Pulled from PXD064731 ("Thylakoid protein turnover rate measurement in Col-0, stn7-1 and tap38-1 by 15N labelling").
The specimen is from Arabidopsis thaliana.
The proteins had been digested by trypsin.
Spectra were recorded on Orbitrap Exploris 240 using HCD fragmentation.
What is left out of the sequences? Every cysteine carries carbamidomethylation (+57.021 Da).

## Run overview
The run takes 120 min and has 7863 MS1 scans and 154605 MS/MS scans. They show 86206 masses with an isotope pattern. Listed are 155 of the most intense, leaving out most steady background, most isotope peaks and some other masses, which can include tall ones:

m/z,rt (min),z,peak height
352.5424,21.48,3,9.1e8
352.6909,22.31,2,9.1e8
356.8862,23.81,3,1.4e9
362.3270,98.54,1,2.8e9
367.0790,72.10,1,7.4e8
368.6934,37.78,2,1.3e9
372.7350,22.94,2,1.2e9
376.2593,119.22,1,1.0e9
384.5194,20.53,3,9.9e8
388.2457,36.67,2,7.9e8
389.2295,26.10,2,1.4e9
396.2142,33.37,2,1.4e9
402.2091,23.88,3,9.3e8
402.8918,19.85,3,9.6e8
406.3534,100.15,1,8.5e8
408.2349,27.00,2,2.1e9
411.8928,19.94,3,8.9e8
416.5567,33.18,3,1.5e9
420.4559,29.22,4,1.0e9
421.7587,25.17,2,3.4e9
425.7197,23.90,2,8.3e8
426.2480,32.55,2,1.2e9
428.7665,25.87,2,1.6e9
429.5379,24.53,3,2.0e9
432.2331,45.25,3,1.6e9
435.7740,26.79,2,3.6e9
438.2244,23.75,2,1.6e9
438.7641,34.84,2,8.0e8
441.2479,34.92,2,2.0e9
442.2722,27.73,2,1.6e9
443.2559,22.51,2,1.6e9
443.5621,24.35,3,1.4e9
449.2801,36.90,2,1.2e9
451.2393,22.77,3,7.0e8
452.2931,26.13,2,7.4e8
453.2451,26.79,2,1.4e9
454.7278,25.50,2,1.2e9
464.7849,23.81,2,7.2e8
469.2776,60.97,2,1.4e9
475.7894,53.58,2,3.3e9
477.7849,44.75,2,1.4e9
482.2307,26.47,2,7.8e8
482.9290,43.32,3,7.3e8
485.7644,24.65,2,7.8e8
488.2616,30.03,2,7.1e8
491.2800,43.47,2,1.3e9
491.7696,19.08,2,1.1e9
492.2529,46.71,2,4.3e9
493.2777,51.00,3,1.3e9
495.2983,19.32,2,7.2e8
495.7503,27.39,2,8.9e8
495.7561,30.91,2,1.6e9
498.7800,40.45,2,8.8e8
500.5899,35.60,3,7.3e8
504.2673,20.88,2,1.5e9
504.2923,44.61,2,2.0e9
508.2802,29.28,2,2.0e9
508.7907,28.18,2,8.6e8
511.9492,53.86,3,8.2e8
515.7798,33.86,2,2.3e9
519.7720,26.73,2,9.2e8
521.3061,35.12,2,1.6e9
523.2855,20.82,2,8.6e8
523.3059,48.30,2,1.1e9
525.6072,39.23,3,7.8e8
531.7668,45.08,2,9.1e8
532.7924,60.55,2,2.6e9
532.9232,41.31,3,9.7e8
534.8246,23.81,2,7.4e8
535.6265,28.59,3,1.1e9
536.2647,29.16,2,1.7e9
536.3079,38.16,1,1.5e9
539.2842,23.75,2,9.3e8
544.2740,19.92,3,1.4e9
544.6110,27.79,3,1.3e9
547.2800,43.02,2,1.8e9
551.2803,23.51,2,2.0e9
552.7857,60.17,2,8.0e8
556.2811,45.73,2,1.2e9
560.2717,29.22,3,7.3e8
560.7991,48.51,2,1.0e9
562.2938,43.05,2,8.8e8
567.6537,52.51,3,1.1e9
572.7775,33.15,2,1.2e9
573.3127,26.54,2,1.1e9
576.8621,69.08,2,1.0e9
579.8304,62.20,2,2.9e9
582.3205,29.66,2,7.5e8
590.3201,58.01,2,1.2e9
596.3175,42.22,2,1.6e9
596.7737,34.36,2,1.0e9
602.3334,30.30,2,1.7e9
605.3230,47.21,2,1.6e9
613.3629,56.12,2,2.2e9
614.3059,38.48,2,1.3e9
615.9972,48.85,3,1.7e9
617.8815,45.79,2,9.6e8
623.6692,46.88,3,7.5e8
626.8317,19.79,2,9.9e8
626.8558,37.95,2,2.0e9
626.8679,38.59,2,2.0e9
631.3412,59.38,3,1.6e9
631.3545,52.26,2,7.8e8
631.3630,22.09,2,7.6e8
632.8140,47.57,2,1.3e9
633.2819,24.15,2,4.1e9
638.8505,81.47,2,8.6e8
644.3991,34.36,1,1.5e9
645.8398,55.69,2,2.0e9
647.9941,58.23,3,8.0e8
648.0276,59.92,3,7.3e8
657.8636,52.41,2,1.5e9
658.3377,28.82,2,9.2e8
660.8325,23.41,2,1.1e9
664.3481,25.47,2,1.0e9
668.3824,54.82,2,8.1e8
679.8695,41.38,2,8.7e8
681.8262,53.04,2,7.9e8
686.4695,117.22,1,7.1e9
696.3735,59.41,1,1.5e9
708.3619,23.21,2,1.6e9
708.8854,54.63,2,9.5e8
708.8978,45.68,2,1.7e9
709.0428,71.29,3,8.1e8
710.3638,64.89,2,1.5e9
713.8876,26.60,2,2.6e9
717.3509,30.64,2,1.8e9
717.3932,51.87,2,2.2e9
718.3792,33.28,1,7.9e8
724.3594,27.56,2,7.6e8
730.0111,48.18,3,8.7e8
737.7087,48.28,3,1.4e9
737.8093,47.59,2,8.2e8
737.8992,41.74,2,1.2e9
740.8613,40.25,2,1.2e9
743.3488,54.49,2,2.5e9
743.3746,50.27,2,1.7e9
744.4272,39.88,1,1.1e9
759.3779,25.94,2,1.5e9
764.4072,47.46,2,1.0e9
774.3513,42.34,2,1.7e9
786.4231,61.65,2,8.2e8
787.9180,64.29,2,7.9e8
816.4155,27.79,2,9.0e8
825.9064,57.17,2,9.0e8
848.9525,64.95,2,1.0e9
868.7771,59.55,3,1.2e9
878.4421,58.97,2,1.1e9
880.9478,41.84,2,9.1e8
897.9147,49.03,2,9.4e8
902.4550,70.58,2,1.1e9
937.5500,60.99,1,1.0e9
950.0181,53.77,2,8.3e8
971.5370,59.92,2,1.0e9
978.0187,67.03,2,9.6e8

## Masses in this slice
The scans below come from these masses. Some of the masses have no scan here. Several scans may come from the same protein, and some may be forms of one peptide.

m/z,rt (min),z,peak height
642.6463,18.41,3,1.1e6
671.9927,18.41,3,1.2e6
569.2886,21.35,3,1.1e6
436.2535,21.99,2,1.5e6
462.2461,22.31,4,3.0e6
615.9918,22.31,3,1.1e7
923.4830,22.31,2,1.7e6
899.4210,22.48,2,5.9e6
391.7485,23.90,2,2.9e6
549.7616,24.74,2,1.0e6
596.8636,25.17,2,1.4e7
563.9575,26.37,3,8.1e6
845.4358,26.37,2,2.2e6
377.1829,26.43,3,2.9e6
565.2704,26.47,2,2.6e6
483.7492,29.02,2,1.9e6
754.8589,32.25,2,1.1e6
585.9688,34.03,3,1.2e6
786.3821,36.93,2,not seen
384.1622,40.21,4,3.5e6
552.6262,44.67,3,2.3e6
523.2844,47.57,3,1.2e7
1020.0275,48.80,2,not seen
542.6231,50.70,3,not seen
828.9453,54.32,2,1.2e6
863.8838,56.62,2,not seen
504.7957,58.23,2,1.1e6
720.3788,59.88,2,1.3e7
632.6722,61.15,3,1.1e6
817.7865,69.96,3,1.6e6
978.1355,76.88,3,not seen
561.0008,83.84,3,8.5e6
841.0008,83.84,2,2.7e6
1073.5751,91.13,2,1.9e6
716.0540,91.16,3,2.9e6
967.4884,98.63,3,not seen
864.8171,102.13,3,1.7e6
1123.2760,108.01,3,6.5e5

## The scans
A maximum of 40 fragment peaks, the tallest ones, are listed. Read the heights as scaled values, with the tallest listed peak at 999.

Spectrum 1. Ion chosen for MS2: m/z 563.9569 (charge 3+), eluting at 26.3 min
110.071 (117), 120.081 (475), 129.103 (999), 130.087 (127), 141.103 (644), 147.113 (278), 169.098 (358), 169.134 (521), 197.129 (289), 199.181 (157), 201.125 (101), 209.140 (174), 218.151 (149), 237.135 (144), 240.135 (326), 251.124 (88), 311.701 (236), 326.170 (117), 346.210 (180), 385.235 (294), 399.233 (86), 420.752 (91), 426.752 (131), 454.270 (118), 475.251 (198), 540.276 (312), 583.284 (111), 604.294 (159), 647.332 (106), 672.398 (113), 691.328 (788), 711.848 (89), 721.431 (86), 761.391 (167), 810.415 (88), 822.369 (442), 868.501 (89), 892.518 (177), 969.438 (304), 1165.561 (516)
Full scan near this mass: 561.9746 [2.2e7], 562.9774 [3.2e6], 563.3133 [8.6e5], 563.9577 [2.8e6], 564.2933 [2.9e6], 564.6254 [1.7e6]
Peptide: APVEKPVFMSEEGAAK
Match probability: 99%
Could also be: none in contention
Peak annotations: y1+ (147.113), y2+ (218.151), y4+ (346.210), y5+ (475.251), y6+ (604.294), y7+ (691.328), y8+ (822.369), y9+ (969.438), y11+ (1165.561), y11++ (583.284), y12++ (647.332), y13++ (711.848), y14++ (761.391), y15+++ (540.276), b2+ (169.098), b7+ (721.431), b8+ (868.501), y1-H2O+ (129.103), y1-NH3+ (130.087), y2-NH3+ (201.125), a2+ (141.103), int(PV-CO) (169.134), int(PV) (197.129), int(PVE) (326.170), int(PVEK) (454.270), F immonium (120.081)

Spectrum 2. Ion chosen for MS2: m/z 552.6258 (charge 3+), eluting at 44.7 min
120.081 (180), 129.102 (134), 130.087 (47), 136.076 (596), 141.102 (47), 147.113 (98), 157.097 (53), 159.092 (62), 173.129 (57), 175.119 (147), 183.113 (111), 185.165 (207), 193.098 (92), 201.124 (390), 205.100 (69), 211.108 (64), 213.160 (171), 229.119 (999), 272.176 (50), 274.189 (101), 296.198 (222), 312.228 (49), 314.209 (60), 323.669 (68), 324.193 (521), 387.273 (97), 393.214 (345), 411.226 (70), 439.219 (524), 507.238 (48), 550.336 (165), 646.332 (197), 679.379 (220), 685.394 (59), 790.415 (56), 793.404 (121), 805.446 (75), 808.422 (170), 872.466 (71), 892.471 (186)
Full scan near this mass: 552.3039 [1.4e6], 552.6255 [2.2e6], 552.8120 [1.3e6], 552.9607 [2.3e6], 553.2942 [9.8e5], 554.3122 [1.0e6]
Peptide: EKVSLAGYEEYIVR
Match probability: 98%
Could also be: none in contention
Peak annotations: y1+ (175.119), y2+ (274.189), y3+ (387.273), y4+ (550.336), y5+ (679.379), y6+ (808.422), b7+ (685.394), y6-H2O+ (790.415), Y immonium (136.076)

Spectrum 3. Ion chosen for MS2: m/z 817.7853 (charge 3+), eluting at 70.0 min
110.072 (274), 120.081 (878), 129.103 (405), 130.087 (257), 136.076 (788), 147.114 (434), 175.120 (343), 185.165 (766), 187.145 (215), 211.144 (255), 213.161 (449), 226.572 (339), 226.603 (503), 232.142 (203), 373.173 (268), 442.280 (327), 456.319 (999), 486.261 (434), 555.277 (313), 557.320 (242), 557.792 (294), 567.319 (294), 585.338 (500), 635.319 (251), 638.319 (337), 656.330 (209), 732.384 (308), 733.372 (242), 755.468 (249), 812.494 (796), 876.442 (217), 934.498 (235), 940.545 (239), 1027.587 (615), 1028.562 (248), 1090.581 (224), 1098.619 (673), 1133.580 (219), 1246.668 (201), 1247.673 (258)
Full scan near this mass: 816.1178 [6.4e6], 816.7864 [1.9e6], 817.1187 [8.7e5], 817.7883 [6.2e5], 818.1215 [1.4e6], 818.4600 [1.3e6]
Peptide: IVSEGVPESIQTLASQGGIEPLVK
Match probability: 90%
Could also be: none in contention
Peak annotations: y1+ (147.114), y4+ (456.319), y7+ (755.468), y8+ (812.494), y9+ (940.545), y10+ (1027.587), y11+ (1098.619), b2+ (213.161), b5+ (486.261), b6+ (585.338), y1-H2O+ (129.103), y1-NH3+ (130.087), b6-H2O+ (567.319), a2+ (185.165), int(PL) (211.144), int(VSEG) (373.173), int(PESIQ) (555.277), int(PESIQT) (656.330)

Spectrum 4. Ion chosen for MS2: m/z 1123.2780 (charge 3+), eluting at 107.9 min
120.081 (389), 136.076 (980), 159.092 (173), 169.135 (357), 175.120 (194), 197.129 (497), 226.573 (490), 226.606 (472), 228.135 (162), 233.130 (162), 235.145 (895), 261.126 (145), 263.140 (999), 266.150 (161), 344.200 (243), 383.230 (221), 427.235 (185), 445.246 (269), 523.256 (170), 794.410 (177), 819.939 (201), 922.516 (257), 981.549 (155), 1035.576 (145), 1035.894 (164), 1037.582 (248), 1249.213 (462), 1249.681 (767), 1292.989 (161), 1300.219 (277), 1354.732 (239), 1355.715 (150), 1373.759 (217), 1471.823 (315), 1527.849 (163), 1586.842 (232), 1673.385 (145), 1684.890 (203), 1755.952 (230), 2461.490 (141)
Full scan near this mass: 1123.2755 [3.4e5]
Peptide: YVYPVFTPSVVLFVAGTTAYGVLKYIQNEK isolated at M+1
Match probability: 90%
Could also be: none in contention
Peak annotations: y6+ (794.410), y7+ (922.516), y8+ (1035.576), y11+ (1354.732), y15+ (1684.890), y16+ (1755.952), y23++ (1249.213), b2+ (263.140), b4+ (523.256), a2+ (235.145), int(PV-CO) (169.135), int(PV) (197.129), int(VAG) (228.135), int(YP-CO) (233.130), int(YP) (261.126), int(PVF) (344.200), int(PSVV) (383.230), int(PVFT) (445.246), F immonium (120.081), Y immonium (136.076)

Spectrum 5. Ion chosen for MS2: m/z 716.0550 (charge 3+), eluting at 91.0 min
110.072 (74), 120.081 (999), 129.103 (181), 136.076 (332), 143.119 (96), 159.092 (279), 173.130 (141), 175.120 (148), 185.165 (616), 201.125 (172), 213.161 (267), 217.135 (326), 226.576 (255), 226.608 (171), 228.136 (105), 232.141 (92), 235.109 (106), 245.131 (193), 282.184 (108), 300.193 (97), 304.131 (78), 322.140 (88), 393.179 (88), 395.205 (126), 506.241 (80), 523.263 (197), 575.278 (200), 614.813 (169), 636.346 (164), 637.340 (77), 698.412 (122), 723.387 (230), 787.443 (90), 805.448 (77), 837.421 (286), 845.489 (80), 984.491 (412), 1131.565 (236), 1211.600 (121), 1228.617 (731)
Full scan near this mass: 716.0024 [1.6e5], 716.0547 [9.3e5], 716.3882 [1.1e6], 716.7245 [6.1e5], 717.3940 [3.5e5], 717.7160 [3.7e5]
Peptide: VISIASYALPFFNSLQYGR
Match probability: 99%
Could also be: none in contention
Peak annotations: y1+ (175.120), y2+ (232.141), y3+ (395.205), y4+ (523.263), y5+ (636.346), y6+ (723.387), y7+ (837.421), y8+ (984.491), y9+ (1131.565), y10+ (1228.617), y10++ (614.813), b2+ (213.161), b3+ (300.193), b8+ (805.448), y4-NH3+ (506.241), y10-NH3+ (1211.600), b3-H2O+ (282.184), b8-H2O+ (787.443), a2+ (185.165), int(IS-CO) (173.130), int(IS) (201.125), int(PF-CO) (217.135), int(YA) (235.109), int(PF) (245.131), int(ASY-H2O) (304.131), int(ASY) (322.140), int(ASYA) (393.179), F immonium (120.081), Y immonium (136.076)

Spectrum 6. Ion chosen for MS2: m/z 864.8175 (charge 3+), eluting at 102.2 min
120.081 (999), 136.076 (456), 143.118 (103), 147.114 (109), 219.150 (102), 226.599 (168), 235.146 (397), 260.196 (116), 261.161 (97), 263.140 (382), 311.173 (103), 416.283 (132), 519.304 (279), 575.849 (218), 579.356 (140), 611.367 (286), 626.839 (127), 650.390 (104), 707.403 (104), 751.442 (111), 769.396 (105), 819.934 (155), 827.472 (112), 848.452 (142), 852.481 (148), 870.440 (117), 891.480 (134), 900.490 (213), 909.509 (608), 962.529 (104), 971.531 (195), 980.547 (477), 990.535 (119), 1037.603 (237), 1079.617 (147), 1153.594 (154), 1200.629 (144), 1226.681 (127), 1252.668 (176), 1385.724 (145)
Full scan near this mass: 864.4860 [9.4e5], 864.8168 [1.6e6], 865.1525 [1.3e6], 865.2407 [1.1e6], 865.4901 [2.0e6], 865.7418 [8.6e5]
Peptide: YVYPVFTPSVVLFVAGTTAYGVLK isolated at M+1
Match probability: 99%
Could also be: none in contention
Peak annotations: y1+ (147.114), y2+ (260.196), y4+ (416.283), y5+ (579.356), y6+ (650.390), y7+ (751.442), y8+ (852.481), y9+ (909.509), y10+ (980.547), y11+ (1079.617), y12+ (1226.681), b2+ (263.140), b6+ (769.396), b7+ (870.440), b10+ (1153.594), b11+ (1252.668), y10-H2O+ (962.529), a2+ (235.146), int(LF) (261.161), F immonium (120.081), Y immonium (136.076)

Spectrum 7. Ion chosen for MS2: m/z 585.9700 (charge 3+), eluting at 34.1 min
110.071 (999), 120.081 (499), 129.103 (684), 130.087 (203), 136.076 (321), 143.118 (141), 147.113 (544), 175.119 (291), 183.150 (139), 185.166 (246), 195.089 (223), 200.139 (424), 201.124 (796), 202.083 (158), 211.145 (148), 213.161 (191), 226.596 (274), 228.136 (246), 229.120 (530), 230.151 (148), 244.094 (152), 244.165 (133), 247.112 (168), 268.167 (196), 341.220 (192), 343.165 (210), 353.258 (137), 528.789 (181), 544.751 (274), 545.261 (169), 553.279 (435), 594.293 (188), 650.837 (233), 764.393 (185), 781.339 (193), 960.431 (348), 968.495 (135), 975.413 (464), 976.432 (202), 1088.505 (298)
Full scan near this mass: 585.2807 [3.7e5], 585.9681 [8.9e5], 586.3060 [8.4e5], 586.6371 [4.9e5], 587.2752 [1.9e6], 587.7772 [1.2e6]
Peptide: VENILVIGHSCCGGIK
Match probability: 99%
Could also be: none in contention
Peak annotations: y1+ (147.113), y7+ (781.339), y9+ (975.413), y10+ (1088.505), y10++ (544.751), y11++ (594.293), y12++ (650.837), y14++ (764.393), b2+ (229.120), b3+ (343.165), y1-H2O+ (129.103), y1-NH3+ (130.087), a2+ (201.124), int(LV-CO) (185.166), int(GH) (195.089), int(NI-CO) (200.139), int(LV) (213.161), int(NI) (228.136), int(EN) (244.094), int(NIL) (341.220), H immonium (110.071)

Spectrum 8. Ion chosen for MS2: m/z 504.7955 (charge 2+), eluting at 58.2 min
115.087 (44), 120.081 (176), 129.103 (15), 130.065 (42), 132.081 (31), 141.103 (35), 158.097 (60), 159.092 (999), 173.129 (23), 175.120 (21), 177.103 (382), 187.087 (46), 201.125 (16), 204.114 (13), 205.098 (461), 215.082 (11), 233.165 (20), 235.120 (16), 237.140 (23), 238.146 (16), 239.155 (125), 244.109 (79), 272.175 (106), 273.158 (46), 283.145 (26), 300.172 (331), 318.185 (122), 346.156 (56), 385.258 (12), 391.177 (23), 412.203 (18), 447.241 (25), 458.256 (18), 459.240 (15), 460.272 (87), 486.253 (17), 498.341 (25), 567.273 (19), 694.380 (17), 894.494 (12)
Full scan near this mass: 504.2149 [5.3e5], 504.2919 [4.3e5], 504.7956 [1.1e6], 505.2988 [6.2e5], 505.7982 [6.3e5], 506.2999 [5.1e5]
Peptide: [Gln->pyro-Glu]-QLASQLIPR
Match probability: 90%
Could also be: none in contention
Peak annotations: y1+ (175.120), y2+ (272.175), y3+ (385.258), y4+ (498.341)

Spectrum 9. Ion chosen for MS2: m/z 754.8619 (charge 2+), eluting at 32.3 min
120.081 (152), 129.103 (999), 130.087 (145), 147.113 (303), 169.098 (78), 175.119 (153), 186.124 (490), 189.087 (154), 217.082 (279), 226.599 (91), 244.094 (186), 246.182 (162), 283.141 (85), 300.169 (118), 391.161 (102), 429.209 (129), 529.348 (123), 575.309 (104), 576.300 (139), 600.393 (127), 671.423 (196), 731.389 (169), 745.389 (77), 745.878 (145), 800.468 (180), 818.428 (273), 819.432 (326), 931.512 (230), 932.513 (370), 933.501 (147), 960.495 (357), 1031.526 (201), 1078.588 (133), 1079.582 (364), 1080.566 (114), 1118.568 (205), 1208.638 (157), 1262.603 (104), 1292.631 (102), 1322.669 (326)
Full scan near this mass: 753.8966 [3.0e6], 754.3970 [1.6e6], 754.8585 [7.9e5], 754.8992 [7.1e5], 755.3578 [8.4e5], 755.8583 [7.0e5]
Peptide: SESSSACEAAAGLIR
Match probability: 99%
Could also be: none in contention
Peak annotations: y1+ (175.119), y5+ (529.348), y7+ (671.423), y8+ (800.468), y9+ (960.495), y10+ (1031.526), y11+ (1118.568), y13+ (1292.631), b2+ (217.082), a2+ (189.087)

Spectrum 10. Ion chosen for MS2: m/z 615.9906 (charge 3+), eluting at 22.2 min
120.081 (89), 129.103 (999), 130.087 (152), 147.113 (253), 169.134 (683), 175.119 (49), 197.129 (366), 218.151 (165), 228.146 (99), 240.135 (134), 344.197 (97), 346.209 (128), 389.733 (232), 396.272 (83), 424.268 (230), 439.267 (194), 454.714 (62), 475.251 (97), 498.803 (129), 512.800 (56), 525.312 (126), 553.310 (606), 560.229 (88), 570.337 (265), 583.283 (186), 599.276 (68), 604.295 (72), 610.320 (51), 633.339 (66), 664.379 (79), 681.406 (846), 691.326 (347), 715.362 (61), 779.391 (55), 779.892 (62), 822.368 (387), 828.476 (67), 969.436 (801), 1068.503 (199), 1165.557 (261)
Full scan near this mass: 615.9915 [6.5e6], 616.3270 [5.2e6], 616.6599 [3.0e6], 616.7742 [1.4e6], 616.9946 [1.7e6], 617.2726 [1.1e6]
Relative to scan 1, the neutral mass is about 156.10 Da heavier. Recurring here: that scan's y4+, y5+, y6+, y7+, y8+, y9+, y11+ and y11++.
Peptide: RAPVEKPVFMSEEGAAK
Match probability: 99%
Could also be: none in contention
Peak annotations: y1+ (147.113), y2+ (218.151), y4+ (346.209), y5+ (475.251), y6+ (604.295), y7+ (691.326), y8+ (822.368), y9+ (969.436), y10+ (1068.503), y11+ (1165.557), y11++ (583.283), b2+ (228.146), b4+ (424.268), b5+ (553.310), b6+ (681.406), b7++ (389.733), b8++ (439.267), b9++ (512.800), b14++ (779.391), y1-H2O+ (129.103), y1-NH3+ (130.087), b6-NH3+ (664.379), a4+ (396.272), a5+ (525.312), precursor-NH3+++ (610.320), int(PV-CO) (169.134), int(PV) (197.129), int(PVF) (344.197), F immonium (120.081), b14++ isotope (779.892)

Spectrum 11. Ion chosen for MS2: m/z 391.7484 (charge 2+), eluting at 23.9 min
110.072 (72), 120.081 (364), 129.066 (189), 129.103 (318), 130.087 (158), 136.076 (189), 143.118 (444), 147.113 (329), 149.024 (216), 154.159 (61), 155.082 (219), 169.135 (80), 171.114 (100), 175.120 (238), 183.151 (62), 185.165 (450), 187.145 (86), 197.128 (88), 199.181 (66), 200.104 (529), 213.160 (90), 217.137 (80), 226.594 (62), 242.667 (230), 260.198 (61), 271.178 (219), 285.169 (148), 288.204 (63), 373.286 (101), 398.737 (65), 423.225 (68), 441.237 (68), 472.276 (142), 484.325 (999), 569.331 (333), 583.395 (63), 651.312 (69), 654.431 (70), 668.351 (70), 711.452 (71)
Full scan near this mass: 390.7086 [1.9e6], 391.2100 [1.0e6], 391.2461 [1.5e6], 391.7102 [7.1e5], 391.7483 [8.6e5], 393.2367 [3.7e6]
Peptide: AGAVPVLR
Match probability: 99%
Could also be: none in contention
Peak annotations: y1+ (175.120), y2+ (288.204), y4+ (484.325), y4++ (242.667), y5+ (583.395), y6+ (654.431), y7+ (711.452), b2+ (129.066), b3+ (200.104), y2-NH3+ (271.178)

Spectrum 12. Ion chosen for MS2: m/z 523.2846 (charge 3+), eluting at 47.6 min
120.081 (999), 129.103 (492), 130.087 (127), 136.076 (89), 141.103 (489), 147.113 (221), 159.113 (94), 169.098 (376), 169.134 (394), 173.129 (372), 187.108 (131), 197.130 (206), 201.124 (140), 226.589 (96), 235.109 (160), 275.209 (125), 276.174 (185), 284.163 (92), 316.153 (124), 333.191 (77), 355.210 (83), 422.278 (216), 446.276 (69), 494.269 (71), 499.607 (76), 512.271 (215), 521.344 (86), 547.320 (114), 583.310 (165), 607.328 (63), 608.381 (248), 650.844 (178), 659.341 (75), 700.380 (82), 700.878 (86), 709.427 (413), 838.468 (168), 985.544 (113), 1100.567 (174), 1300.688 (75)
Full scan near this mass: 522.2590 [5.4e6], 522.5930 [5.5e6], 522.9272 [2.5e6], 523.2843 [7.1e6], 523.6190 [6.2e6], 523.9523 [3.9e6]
Peptide: APVSLDFETSVFKK
Match probability: 99%
Could also be: none in contention
Peak annotations: y1+ (147.113), y2+ (275.209), y3+ (422.278), y4+ (521.344), y5+ (608.381), y6+ (709.427), y7+ (838.468), y8+ (985.544), y9+ (1100.567), y10++ (607.328), y11+ (1300.688), y11++ (650.844), y12++ (700.380), y13+++ (499.607), b2+ (169.098), b6+ (583.310), y1-H2O+ (129.103), y1-NH3+ (130.087), a2+ (141.103), int(VS-CO) (159.113), int(PV-CO) (169.134), int(SL-CO) (173.129), int(VS) (187.108), int(PV) (197.130), int(SL) (201.124), int(FK) (276.174), int(PVS) (284.163), int(SLD) (316.153), int(PVSLD) (512.271), int(PVSLDF) (659.341), F immonium (120.081), y12++ isotope (700.878)

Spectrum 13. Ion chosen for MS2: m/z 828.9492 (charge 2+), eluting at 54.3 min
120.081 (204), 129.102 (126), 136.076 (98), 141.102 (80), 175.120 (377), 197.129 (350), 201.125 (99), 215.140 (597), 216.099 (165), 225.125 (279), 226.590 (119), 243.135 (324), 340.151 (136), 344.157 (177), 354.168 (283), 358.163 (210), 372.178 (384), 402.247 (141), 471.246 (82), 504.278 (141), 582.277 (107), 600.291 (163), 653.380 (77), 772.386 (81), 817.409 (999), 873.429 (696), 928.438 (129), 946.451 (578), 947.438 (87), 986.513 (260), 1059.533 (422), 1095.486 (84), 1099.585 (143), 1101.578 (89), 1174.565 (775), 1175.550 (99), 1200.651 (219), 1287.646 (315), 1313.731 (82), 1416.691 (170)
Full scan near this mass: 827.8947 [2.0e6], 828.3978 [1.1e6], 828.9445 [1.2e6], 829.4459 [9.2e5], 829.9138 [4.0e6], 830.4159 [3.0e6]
Peptide: SQQLTLLPCVDGVAR
Match probability: 99%
Could also be: none in contention
Peak annotations: y1+ (175.120), y4+ (402.247), y8+ (873.429), y9+ (986.513), y11+ (1200.651), y12+ (1313.731), b2+ (216.099), b3+ (344.157)
Another precursor seems to contribute: EIEIDIEPTDTIDR/2 at m/z 829.91, with b2+ (243.135), b3+ (372.178), y4+ (504.278), b5+ (600.291), y7+ (817.409), y8+ (946.451), y9+ (1059.533), y10+ (1174.565), y11+ (1287.646), y12+ (1416.691)

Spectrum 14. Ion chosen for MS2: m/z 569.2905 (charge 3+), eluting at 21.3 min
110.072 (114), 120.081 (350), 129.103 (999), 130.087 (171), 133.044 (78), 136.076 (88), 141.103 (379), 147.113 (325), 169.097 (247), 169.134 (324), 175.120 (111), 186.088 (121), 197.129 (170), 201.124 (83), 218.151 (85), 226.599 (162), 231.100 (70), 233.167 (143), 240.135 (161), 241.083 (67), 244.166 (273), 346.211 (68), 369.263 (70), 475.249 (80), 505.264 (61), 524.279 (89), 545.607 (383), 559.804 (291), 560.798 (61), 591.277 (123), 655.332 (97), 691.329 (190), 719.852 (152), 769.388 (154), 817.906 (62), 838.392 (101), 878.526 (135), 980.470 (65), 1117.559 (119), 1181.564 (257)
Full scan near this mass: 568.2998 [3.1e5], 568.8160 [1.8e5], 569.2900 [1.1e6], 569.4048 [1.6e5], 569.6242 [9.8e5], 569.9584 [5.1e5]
Relative to scan 1, this peptide measures about 16.00 Da heavier. Shared peaks include scan 1's b2+, y1+, y2+, y4+, y5+ and y7+. Moved by the same mass, divided by the ion's charge: that scan's y11+ to 1181.564, y11++ to 591.277, y12++ to 655.332, y13++ to 719.852, y14++ to 769.388.
Peptide: APVEKPVFM[Oxidation]SEEGAAK
Match probability: 99%
Could also be: none in contention
Peak annotations: y1+ (147.113), y2+ (218.151), y4+ (346.211), y5+ (475.249), y7+ (691.329), y11+ (1181.564), y11++ (591.277), y12++ (655.332), y13++ (719.852), y14++ (769.388), y15++ (817.906), y15+++ (545.607), b2+ (169.097), y1-H2O+ (129.103), y1-NH3+ (130.087), y2-NH3+ (201.124), y11-CH4SO+ (1117.559), a2+ (141.103), F immonium (120.081)

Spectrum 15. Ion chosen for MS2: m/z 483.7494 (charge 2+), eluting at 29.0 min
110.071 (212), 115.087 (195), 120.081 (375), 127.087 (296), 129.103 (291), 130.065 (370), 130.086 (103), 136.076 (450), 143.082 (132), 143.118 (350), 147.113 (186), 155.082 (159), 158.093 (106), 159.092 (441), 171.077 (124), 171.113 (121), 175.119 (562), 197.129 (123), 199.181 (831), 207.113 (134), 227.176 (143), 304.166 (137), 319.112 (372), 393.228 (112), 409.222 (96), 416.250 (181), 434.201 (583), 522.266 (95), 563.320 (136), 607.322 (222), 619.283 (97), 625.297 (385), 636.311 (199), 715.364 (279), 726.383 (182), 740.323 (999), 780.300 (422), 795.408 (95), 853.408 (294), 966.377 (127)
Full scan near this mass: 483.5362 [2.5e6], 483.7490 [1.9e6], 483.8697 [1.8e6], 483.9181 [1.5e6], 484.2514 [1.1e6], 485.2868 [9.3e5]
Peptide: LLDSESFR
Match probability: 99%
Could also be: none in contention
Peak annotations: y1+ (175.119), y3+ (409.222), y5+ (625.297), y6+ (740.323), y7+ (853.408), b2+ (227.176), y1-NH3+ (158.093), a2+ (199.181), F immonium (120.081)

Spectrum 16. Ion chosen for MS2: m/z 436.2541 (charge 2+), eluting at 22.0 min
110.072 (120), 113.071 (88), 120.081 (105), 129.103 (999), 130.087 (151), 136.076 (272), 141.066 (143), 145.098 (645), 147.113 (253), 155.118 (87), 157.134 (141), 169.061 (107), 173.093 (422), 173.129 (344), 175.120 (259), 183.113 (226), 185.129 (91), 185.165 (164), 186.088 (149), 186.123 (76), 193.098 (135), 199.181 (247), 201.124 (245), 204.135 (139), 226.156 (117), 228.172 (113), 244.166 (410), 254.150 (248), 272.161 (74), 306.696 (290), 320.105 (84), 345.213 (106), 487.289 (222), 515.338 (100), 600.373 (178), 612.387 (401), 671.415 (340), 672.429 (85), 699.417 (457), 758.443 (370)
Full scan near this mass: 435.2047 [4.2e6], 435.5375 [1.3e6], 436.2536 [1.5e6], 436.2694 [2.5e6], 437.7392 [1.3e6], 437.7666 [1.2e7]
Peptide: TASPNLLR
Match probability: 99%
Could also be: none in contention
Peak annotations: y1+ (175.120), y5+ (612.387), y5++ (306.696), y6+ (699.417), b2+ (173.093), a2+ (145.098)
Another precursor seems to contribute: LSALAATPK/2 at m/z 436.27, with y1+ (147.113), b2+ (201.124), y2+ (244.166), b3+ (272.161), y3+ (345.213), y5+ (487.289), y6+ (600.373), y7+ (671.415), y8+ (758.443)

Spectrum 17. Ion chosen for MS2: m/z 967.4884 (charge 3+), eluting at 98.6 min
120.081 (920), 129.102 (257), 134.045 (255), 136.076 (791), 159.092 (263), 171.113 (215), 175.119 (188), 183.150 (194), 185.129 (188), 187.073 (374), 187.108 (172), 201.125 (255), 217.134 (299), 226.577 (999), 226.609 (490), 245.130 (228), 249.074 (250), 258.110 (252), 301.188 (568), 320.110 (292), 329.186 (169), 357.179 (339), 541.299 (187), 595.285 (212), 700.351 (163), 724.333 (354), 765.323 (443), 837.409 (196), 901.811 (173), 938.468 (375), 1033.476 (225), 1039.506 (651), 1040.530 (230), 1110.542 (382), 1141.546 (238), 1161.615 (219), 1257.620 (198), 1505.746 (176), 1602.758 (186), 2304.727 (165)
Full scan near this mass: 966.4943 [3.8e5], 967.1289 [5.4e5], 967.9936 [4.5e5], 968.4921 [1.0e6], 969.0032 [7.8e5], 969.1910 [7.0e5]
Peptide: AADVALGWSVALGSPFTFATTLEQEYR
Match probability: 99%
Could also be: none in contention
Peak annotations: y1+ (175.119), y4+ (595.285), y5+ (724.333), y6+ (837.409), y7+ (938.468), y8+ (1039.506), y9+ (1110.542), y10+ (1257.620), y12+ (1505.746), y13+ (1602.758), b3+ (258.110), b4+ (357.179), b6+ (541.299), a4+ (329.186), int(VA) (171.113), int(AL) (185.129), int(AD) (187.073), int(SV) (187.108), int(PF-CO) (217.134), int(PF) (245.130), F immonium (120.081), Y immonium (136.076), W immonium (159.092)

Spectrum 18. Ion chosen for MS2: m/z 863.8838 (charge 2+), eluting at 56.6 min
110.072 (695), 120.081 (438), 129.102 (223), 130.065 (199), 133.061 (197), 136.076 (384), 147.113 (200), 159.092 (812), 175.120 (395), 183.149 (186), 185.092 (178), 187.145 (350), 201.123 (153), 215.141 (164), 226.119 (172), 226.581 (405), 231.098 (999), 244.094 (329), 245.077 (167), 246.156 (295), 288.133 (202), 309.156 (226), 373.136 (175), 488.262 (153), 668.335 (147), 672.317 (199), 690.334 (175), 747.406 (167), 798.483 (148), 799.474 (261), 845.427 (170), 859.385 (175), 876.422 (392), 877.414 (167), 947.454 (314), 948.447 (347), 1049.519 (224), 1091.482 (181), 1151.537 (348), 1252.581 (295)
Peptide: unknown

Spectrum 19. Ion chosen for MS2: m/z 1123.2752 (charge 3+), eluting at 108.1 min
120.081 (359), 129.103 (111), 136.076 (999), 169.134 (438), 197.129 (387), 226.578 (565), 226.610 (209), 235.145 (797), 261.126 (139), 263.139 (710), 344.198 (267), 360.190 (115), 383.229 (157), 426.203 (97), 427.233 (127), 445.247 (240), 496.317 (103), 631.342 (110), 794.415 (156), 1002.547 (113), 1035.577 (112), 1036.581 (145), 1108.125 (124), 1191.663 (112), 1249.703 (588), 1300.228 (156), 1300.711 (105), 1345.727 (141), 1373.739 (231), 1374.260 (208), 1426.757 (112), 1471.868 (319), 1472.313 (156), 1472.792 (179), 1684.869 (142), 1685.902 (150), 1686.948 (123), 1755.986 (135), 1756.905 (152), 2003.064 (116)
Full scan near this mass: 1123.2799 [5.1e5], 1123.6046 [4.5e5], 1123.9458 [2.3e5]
Peptide: not identified

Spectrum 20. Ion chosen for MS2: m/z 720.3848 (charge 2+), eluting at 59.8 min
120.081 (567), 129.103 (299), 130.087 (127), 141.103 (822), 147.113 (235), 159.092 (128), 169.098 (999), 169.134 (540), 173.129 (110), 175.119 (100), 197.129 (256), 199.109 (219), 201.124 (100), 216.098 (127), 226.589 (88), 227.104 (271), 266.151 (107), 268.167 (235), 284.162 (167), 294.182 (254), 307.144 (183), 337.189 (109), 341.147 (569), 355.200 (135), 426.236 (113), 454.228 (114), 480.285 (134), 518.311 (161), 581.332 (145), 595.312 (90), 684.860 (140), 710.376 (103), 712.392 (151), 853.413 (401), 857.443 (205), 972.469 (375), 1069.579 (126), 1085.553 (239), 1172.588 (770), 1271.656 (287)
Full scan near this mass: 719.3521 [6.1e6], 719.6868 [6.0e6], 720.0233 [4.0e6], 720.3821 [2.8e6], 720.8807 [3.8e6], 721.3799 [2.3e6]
Relative to scan 12, this peptide measures about 128.08 Da lighter. The peaks in common include scan 12's b2+ and y1+. Shifted by that mass: scan 12's y7+ to 710.376 (y6+ here), y9+ to 972.469 (y8+ here), y11+ to 1172.588 (y10+ here).
Peptide: APVSLDFETSVFK
Match probability: 90%
Could also be: none in contention
Peak annotations: y1+ (147.113), y2+ (294.182), y4+ (480.285), y5+ (581.332), y6+ (710.376), y7+ (857.443), y8+ (972.469), y9+ (1085.553), y10+ (1172.588), y11+ (1271.656), y12++ (684.860), b2+ (169.098), b3+ (268.167), b4+ (355.200), y1-H2O+ (129.103), y1-NH3+ (130.087), b4-H2O+ (337.189), a2+ (141.103), int(PV-CO) (169.134), int(SL-CO) (173.129), int(PV) (197.129), int(SL) (201.124), int(PVS-H2O) (266.151), int(PVS) (284.162), F immonium (120.081)

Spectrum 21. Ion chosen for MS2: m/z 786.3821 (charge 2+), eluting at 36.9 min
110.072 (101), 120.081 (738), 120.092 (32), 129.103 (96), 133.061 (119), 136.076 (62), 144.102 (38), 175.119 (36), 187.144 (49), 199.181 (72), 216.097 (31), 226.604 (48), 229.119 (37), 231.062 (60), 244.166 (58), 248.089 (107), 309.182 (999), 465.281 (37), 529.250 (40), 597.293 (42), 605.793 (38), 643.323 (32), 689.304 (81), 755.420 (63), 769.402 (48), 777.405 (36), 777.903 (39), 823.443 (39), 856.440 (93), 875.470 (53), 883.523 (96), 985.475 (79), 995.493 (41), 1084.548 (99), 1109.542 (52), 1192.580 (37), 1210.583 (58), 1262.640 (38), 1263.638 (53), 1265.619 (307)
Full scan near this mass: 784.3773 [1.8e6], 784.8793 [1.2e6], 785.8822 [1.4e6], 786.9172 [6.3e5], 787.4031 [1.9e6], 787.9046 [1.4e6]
Peptide: no confident match

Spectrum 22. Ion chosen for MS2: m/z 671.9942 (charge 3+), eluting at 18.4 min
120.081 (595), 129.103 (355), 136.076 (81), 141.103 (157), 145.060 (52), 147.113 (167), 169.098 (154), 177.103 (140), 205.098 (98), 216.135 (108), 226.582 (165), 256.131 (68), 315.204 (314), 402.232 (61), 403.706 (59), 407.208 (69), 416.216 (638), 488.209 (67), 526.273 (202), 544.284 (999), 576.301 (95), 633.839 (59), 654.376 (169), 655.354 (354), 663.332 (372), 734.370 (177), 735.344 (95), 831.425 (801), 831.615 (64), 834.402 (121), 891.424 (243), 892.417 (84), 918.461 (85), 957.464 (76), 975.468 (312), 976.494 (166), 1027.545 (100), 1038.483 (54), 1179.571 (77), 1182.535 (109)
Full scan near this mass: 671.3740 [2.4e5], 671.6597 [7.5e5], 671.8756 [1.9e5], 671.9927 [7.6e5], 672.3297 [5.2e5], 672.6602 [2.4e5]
Peptide: SKNSSSSGVGFGSPASSSSPAK isolated at M+1
Match probability: 99%
Could also be: none in contention
Peak annotations: y1+ (147.113), y3+ (315.204), y4+ (402.232), y6+ (576.301), y7+ (663.332), y8+ (734.370), y9+ (831.425), y9++ (416.216), y10+ (918.461), y11+ (975.468), y13+ (1179.571), b2+ (216.135), b9+ (834.402), b10+ (891.424), b11+ (1038.483), b13+ (1182.535), y1-H2O+ (129.103), y9-H2O++ (407.208), y11-H2O+ (957.464), int(PA-CO) (141.103), int(SG) (145.060), int(PA) (169.098), int(GF-CO) (177.103), int(GF) (205.098), int(SPA) (256.131), F immonium (120.081)

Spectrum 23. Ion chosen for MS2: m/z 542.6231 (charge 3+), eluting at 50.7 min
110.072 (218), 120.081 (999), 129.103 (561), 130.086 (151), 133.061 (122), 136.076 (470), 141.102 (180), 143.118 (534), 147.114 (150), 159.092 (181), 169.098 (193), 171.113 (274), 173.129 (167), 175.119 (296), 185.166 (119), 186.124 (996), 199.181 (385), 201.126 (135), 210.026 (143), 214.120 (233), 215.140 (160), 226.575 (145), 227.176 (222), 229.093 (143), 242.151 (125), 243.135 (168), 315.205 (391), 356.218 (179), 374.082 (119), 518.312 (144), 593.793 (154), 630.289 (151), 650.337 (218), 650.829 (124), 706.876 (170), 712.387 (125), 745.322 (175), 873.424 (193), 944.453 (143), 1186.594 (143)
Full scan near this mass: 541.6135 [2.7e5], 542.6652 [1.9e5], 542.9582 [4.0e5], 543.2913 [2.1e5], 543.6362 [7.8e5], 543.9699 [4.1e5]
Peptide: NVLLELAKDEYYR
Match probability: 99%
Could also be: none in contention
Peak annotations: y1+ (175.119), y4+ (630.289), y5+ (745.322), y6+ (873.424), y7+ (944.453), y9+ (1186.594), y9++ (593.793), y10++ (650.337), y11++ (706.876), b2+ (214.120), a2+ (186.124), int(LLE) (356.218), Y immonium (136.076)

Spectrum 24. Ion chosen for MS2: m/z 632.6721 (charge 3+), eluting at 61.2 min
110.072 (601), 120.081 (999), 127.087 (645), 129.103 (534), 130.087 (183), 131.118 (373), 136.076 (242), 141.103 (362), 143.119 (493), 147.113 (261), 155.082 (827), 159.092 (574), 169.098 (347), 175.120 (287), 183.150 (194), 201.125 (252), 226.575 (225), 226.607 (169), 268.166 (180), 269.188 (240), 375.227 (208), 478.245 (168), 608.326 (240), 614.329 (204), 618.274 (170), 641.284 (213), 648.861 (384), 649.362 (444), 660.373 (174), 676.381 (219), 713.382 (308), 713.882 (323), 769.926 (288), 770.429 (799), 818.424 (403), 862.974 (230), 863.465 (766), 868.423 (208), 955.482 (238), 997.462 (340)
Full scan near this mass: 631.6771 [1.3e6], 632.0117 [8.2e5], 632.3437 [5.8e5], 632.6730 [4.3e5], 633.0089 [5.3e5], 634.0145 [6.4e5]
Peptide: AGTSEVVALLHGFPDNIR
Match probability: 90%
Could also be: none in contention
Peak annotations: y1+ (175.120), y5+ (614.329), y7+ (818.424), y8+ (955.482), y8++ (478.245), y12++ (676.381), H immonium (110.072), F immonium (120.081)

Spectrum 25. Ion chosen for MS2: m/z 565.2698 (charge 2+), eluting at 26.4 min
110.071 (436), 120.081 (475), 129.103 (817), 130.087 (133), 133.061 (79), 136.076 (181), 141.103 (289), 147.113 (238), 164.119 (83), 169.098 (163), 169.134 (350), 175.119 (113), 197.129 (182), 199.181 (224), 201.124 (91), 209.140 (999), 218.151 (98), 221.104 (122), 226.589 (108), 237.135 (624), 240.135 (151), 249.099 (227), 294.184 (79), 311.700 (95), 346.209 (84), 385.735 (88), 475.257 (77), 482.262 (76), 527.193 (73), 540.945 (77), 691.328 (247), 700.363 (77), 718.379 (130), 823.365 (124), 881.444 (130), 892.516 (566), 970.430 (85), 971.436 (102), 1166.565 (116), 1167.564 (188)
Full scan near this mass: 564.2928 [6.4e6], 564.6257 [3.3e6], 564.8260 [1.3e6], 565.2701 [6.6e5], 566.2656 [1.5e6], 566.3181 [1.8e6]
Peptide: [Gln->pyro-Glu]-QHYDVISER
Match probability: 99%
Could also be: none in contention
Peak annotations: y1+ (175.119), y6+ (718.379), y7+ (881.444), b2+ (249.099), b4+ (527.193), y6-H2O+ (700.363), a2+ (221.104), H immonium (110.071), Y immonium (136.076)

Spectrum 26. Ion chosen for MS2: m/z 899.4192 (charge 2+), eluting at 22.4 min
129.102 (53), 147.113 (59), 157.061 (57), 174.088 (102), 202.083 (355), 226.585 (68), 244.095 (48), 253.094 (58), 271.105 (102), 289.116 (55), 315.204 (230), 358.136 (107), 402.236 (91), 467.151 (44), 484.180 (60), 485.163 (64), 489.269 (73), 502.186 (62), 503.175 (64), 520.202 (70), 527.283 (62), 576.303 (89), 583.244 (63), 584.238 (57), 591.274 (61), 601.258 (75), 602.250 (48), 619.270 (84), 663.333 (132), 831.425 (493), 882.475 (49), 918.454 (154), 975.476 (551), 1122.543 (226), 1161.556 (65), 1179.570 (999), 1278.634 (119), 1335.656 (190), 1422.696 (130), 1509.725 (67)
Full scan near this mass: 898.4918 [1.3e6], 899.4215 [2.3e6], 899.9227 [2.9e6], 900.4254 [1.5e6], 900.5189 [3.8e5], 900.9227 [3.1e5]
Peptide: NSSSSGVGFGSPASSSSPAK
Match probability: 99%
Could also be: none in contention
Peak annotations: y1+ (147.113), y3+ (315.204), y4+ (402.236), y5+ (489.269), y6+ (576.303), y7+ (663.333), y9+ (831.425), y10+ (918.454), y11+ (975.476), y12+ (1122.543), y13+ (1179.570), y14+ (1278.634), y15+ (1335.656), y16+ (1422.696), y17+ (1509.725), b2+ (202.083), b3+ (289.116), b6+ (520.202), b7+ (619.270), y1-H2O+ (129.102), y13-H2O+ (1161.556), b3-H2O+ (271.105), b4-H2O+ (358.136), b6-H2O+ (502.186), b6-NH3+ (503.175), b7-H2O+ (601.258), b7-NH3+ (602.250), a2+ (174.088), a7+ (591.274)

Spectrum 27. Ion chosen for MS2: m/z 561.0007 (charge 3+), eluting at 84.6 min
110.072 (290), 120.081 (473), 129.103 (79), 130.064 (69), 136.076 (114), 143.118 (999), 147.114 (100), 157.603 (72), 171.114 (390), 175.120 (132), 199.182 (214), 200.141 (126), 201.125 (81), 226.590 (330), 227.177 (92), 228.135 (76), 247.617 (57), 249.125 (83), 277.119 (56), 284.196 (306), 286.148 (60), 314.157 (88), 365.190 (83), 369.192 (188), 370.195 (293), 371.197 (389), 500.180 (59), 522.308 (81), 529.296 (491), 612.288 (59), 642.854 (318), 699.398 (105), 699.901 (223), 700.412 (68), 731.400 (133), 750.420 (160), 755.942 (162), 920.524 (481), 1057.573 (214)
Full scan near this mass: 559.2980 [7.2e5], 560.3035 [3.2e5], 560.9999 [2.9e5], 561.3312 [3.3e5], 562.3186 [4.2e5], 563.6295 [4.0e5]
Peptide: GILLGAVHGIVESLFR
Match probability: 99%
Could also be: none in contention
Peak annotations: y1+ (175.120), y4+ (522.308), y6+ (750.420), y8+ (920.524), y9+ (1057.573), y9++ (529.296), y12++ (642.854), y13++ (699.398), y14++ (755.942), b2+ (171.114), b3+ (284.196), a2+ (143.118), int(IL-CO) (199.182), int(SL) (201.125), int(IL) (227.177), int(GAV) (228.135), H immonium (110.072), F immonium (120.081)

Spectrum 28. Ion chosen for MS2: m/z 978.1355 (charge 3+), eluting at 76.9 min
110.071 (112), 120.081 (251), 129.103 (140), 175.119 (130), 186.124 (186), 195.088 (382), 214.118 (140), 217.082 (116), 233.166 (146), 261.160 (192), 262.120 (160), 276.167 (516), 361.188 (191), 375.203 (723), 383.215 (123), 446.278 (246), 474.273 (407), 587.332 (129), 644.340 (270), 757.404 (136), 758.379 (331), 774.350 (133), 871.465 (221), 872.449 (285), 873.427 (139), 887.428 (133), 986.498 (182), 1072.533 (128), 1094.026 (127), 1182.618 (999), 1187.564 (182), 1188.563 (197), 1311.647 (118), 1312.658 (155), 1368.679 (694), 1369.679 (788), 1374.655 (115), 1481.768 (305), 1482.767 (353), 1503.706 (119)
Peptide: GHSYSEIINESVIESVDSLN[Deamidated]PFMHAR
Match probability: 25%
Could also be: GHSYSEIIN[Deamidated]ESVIESVDSLNPFMHAR 5%
Peak annotations for the first candidate: y1+ (175.119), y3+ (383.215), y6+ (758.379), y8+ (986.498), y10+ (1188.563), y12+ (1374.655), y13+ (1503.706), y24++ (1369.679), b2+ (195.088), b7+ (774.350), b8+ (887.428), H immonium (110.071), F immonium (120.081)

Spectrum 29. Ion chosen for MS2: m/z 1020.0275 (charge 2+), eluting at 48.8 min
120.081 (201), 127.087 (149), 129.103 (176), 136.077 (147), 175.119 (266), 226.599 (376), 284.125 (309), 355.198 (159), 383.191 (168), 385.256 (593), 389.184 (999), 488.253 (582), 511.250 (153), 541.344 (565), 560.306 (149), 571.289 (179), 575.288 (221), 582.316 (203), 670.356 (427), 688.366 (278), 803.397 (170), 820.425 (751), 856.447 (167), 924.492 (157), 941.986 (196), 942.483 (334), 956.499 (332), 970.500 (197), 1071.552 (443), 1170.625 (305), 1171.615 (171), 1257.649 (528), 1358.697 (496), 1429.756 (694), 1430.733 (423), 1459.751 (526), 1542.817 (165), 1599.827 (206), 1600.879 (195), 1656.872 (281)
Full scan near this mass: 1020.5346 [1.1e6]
Peptide: VGPEGGLATSVTNEADGVPLR
Match probability: 99%
Could also be: none in contention
Peak annotations: y1+ (175.119), y3+ (385.256), y5+ (541.344), y8+ (856.447), y9+ (970.500), y10+ (1071.552), y11+ (1170.625), y12+ (1257.649), y13+ (1358.697), y14+ (1429.756), y15+ (1542.817), y16+ (1599.827), y17+ (1656.872), y19++ (941.986), b4+ (383.191), y17-NH3++ (820.425), a2+ (129.103), a4+ (355.198), int(GPE) (284.125), y19++ isotope (942.483)

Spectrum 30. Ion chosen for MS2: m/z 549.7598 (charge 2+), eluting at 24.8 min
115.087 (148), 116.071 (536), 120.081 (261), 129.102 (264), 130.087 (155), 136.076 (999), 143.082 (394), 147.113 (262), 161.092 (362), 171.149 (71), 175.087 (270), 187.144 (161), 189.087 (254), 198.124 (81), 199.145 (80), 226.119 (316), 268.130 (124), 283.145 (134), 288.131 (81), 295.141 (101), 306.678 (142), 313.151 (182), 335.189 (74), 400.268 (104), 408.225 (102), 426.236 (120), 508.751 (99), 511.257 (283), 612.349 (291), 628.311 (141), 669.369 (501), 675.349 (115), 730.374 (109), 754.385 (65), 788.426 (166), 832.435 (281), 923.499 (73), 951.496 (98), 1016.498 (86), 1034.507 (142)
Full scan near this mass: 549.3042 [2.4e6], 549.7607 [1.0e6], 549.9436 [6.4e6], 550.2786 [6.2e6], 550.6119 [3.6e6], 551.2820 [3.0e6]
Peptide: FYEGPVN[Deamidated]GSK
Match probability: 25%
Could also be: M[Oxidation]YIYTYTK 5%
Peak annotations for the first candidate: y1+ (147.113), y1-H2O+ (129.102), y1-NH3+ (130.087), a2+ (283.145), F immonium (120.081), Y immonium (136.076)

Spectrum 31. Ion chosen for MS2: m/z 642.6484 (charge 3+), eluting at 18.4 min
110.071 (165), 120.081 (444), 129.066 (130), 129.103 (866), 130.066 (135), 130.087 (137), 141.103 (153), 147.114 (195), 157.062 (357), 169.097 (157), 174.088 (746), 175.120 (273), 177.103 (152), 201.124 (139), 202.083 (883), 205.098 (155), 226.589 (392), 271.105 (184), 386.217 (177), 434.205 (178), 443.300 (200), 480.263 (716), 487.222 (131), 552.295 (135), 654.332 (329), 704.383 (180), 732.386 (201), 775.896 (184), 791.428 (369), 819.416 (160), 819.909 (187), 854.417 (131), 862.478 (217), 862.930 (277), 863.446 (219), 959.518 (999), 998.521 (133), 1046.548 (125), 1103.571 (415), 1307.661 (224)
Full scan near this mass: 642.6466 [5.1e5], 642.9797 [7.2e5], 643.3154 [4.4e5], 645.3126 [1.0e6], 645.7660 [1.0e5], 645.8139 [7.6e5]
Relative to scan 26, the neutral mass is about 128.10 Da heavier. Recurring here: that scan's b2+ and y1+. Moved by the same mass: that scan's y3+ to 443.300 (y4+ here), y7+ to 791.428 (y8+ here), y9+ to 959.518 (y10+ here), y10+ to 1046.548 (y11+ here), y11+ to 1103.571 (y12+ here).
Peptide: NSSSSGVGFGSPASSSSPAKK
Match probability: 99%
Could also be: none in contention
Peak annotations: y1+ (147.114), y4+ (443.300), y8+ (791.428), y9+ (862.478), y10+ (959.518), y10++ (480.263), y11+ (1046.548), y12+ (1103.571), y12++ (552.295), y14+ (1307.661), y14++ (654.332), y16++ (732.386), y17++ (775.896), y18++ (819.416), y19++ (862.930), b2+ (202.083), y1-H2O+ (129.103), y1-NH3+ (130.087), y19-NH3++ (854.417), b3-H2O+ (271.105), a2+ (174.088), int(PA-CO) (141.103), int(PA) (169.097), int(GF-CO) (177.103), int(GF) (205.098), F immonium (120.081)

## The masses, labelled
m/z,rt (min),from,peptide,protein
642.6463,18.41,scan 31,NSSSSGVGFGSPASSSSPAKK,LPA2
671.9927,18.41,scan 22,SKNSSSSGVGFGSPASSSSPAK isolated at M+1,LPA2
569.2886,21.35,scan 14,APVEKPVFM[Oxidation]SEEGAAK,LPA2
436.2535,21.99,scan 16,TASPNLLR,"phosphoglucomutase (alpha-D-glucose-1,6-bisphosphate-dependent) (A0A7G2DSK9)"
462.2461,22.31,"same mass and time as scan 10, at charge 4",RAPVEKPVFMSEEGAAK,LPA2
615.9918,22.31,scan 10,RAPVEKPVFMSEEGAAK,LPA2
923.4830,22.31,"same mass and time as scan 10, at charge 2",RAPVEKPVFMSEEGAAK,LPA2
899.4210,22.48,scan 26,NSSSSGVGFGSPASSSSPAK,LPA2
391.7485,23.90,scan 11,AGAVPVLR,"phosphoglucomutase (alpha-D-glucose-1,6-bisphosphate-dependent) (A0A7G2DSK9)"
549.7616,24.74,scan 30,FYEGPVN[Deamidated]GSK (only a guess),"phosphoglucomutase (alpha-D-glucose-1,6-bisphosphate-dependent) (A0A7G2DSK9), if the peptide is right"
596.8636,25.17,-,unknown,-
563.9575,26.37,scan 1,APVEKPVFMSEEGAAK,LPA2
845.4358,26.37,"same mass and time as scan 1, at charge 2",APVEKPVFMSEEGAAK,LPA2
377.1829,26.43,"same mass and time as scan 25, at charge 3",[Gln->pyro-Glu]-QHYDVISER,At3g02060
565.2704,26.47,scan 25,[Gln->pyro-Glu]-QHYDVISER,At3g02060
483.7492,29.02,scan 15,LLDSESFR,"phosphoglucomutase (alpha-D-glucose-1,6-bisphosphate-dependent) (A0A7G2DSK9)"
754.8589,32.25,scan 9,SESSSACEAAAGLIR,"phosphoglucomutase (alpha-D-glucose-1,6-bisphosphate-dependent) (A0A7G2DSK9)"
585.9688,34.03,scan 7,VENILVIGHSCCGGIK,BCA4 (or a close relative)
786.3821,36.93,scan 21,unknown,-
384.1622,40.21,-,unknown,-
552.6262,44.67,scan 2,EKVSLAGYEEYIVR,At3g58610
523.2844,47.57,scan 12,APVSLDFETSVFKK,At3g58610
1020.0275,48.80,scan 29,VGPEGGLATSVTNEADGVPLR,SSL3
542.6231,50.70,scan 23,NVLLELAKDEYYR,"phosphoglucomutase (alpha-D-glucose-1,6-bisphosphate-dependent) (A0A7G2DSK9)"
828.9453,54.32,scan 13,SQQLTLLPCVDGVAR,"phosphoglucomutase (alpha-D-glucose-1,6-bisphosphate-dependent) (A0A7G2DSK9)"
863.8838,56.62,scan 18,unknown,-
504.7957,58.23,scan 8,[Gln->pyro-Glu]-QLASQLIPR,hypothetical protein (A0A7G2EF98)
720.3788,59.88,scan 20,APVSLDFETSVFK,At3g58610
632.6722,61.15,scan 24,AGTSEVVALLHGFPDNIR,SSL3
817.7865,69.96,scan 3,IVSEGVPESIQTLASQGGIEPLVK,"phosphoglucomutase (alpha-D-glucose-1,6-bisphosphate-dependent) (A0A7G2DSK9)"
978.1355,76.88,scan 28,GHSYSEIINESVIESVDSLN[Deamidated]PFMHAR (only a guess),"At3g58610, if the peptide is right"
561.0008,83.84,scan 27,GILLGAVHGIVESLFR,At3g58610
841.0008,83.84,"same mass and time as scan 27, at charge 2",GILLGAVHGIVESLFR,At3g58610
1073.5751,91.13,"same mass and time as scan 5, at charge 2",VISIASYALPFFNSLQYGR,TIC20-II
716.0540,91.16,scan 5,VISIASYALPFFNSLQYGR,TIC20-II
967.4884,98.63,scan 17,AADVALGWSVALGSPFTFATTLEQEYR,At3g58610
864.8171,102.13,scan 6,YVYPVFTPSVVLFVAGTTAYGVLK isolated at M+1,LPA2
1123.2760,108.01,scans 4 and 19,YVYPVFTPSVVLFVAGTTAYGVLKYIQNEK isolated at M+1,LPA2

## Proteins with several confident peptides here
- Scans 1, 4, 6, 10, 14, 22, 26 and 31: 7 peptides of Protein LPA2 (LPA2, F4KDA6). These scans cover residues 47-69, 89-105 and 151-180 of its 185 residues.
- Scans 2, 12, 17, 20 and 27: 5 peptides of Ketol-acid reductoisomerase, chloroplastic (At3g58610, Q05758). These scans cover residues 76-103, 281-307 and 315-330 of its 591 residues. Scan 28 may belong here too.
- Scans 3, 9, 11, 13, 15, 16 and 23: 7 peptides of phosphoglucomutase (alpha-D-glucose-1,6-bisphosphate-dependent) (AT9943_LOCUS2029, A0A7G2DSK9). These scans cover residues 158-172, 300-312, 415-429, 579-586, 657-664, 749-772 and 805-812 of its 1433 residues. Scan 30 may belong here too.
- Scans 24 and 29: 2 peptides of Protein STRICTOSIDINE SYNTHASE-LIKE 3 (SSL3, Q8VWF6). These scans cover residues 156-176 and 268-285 of its 390 residues.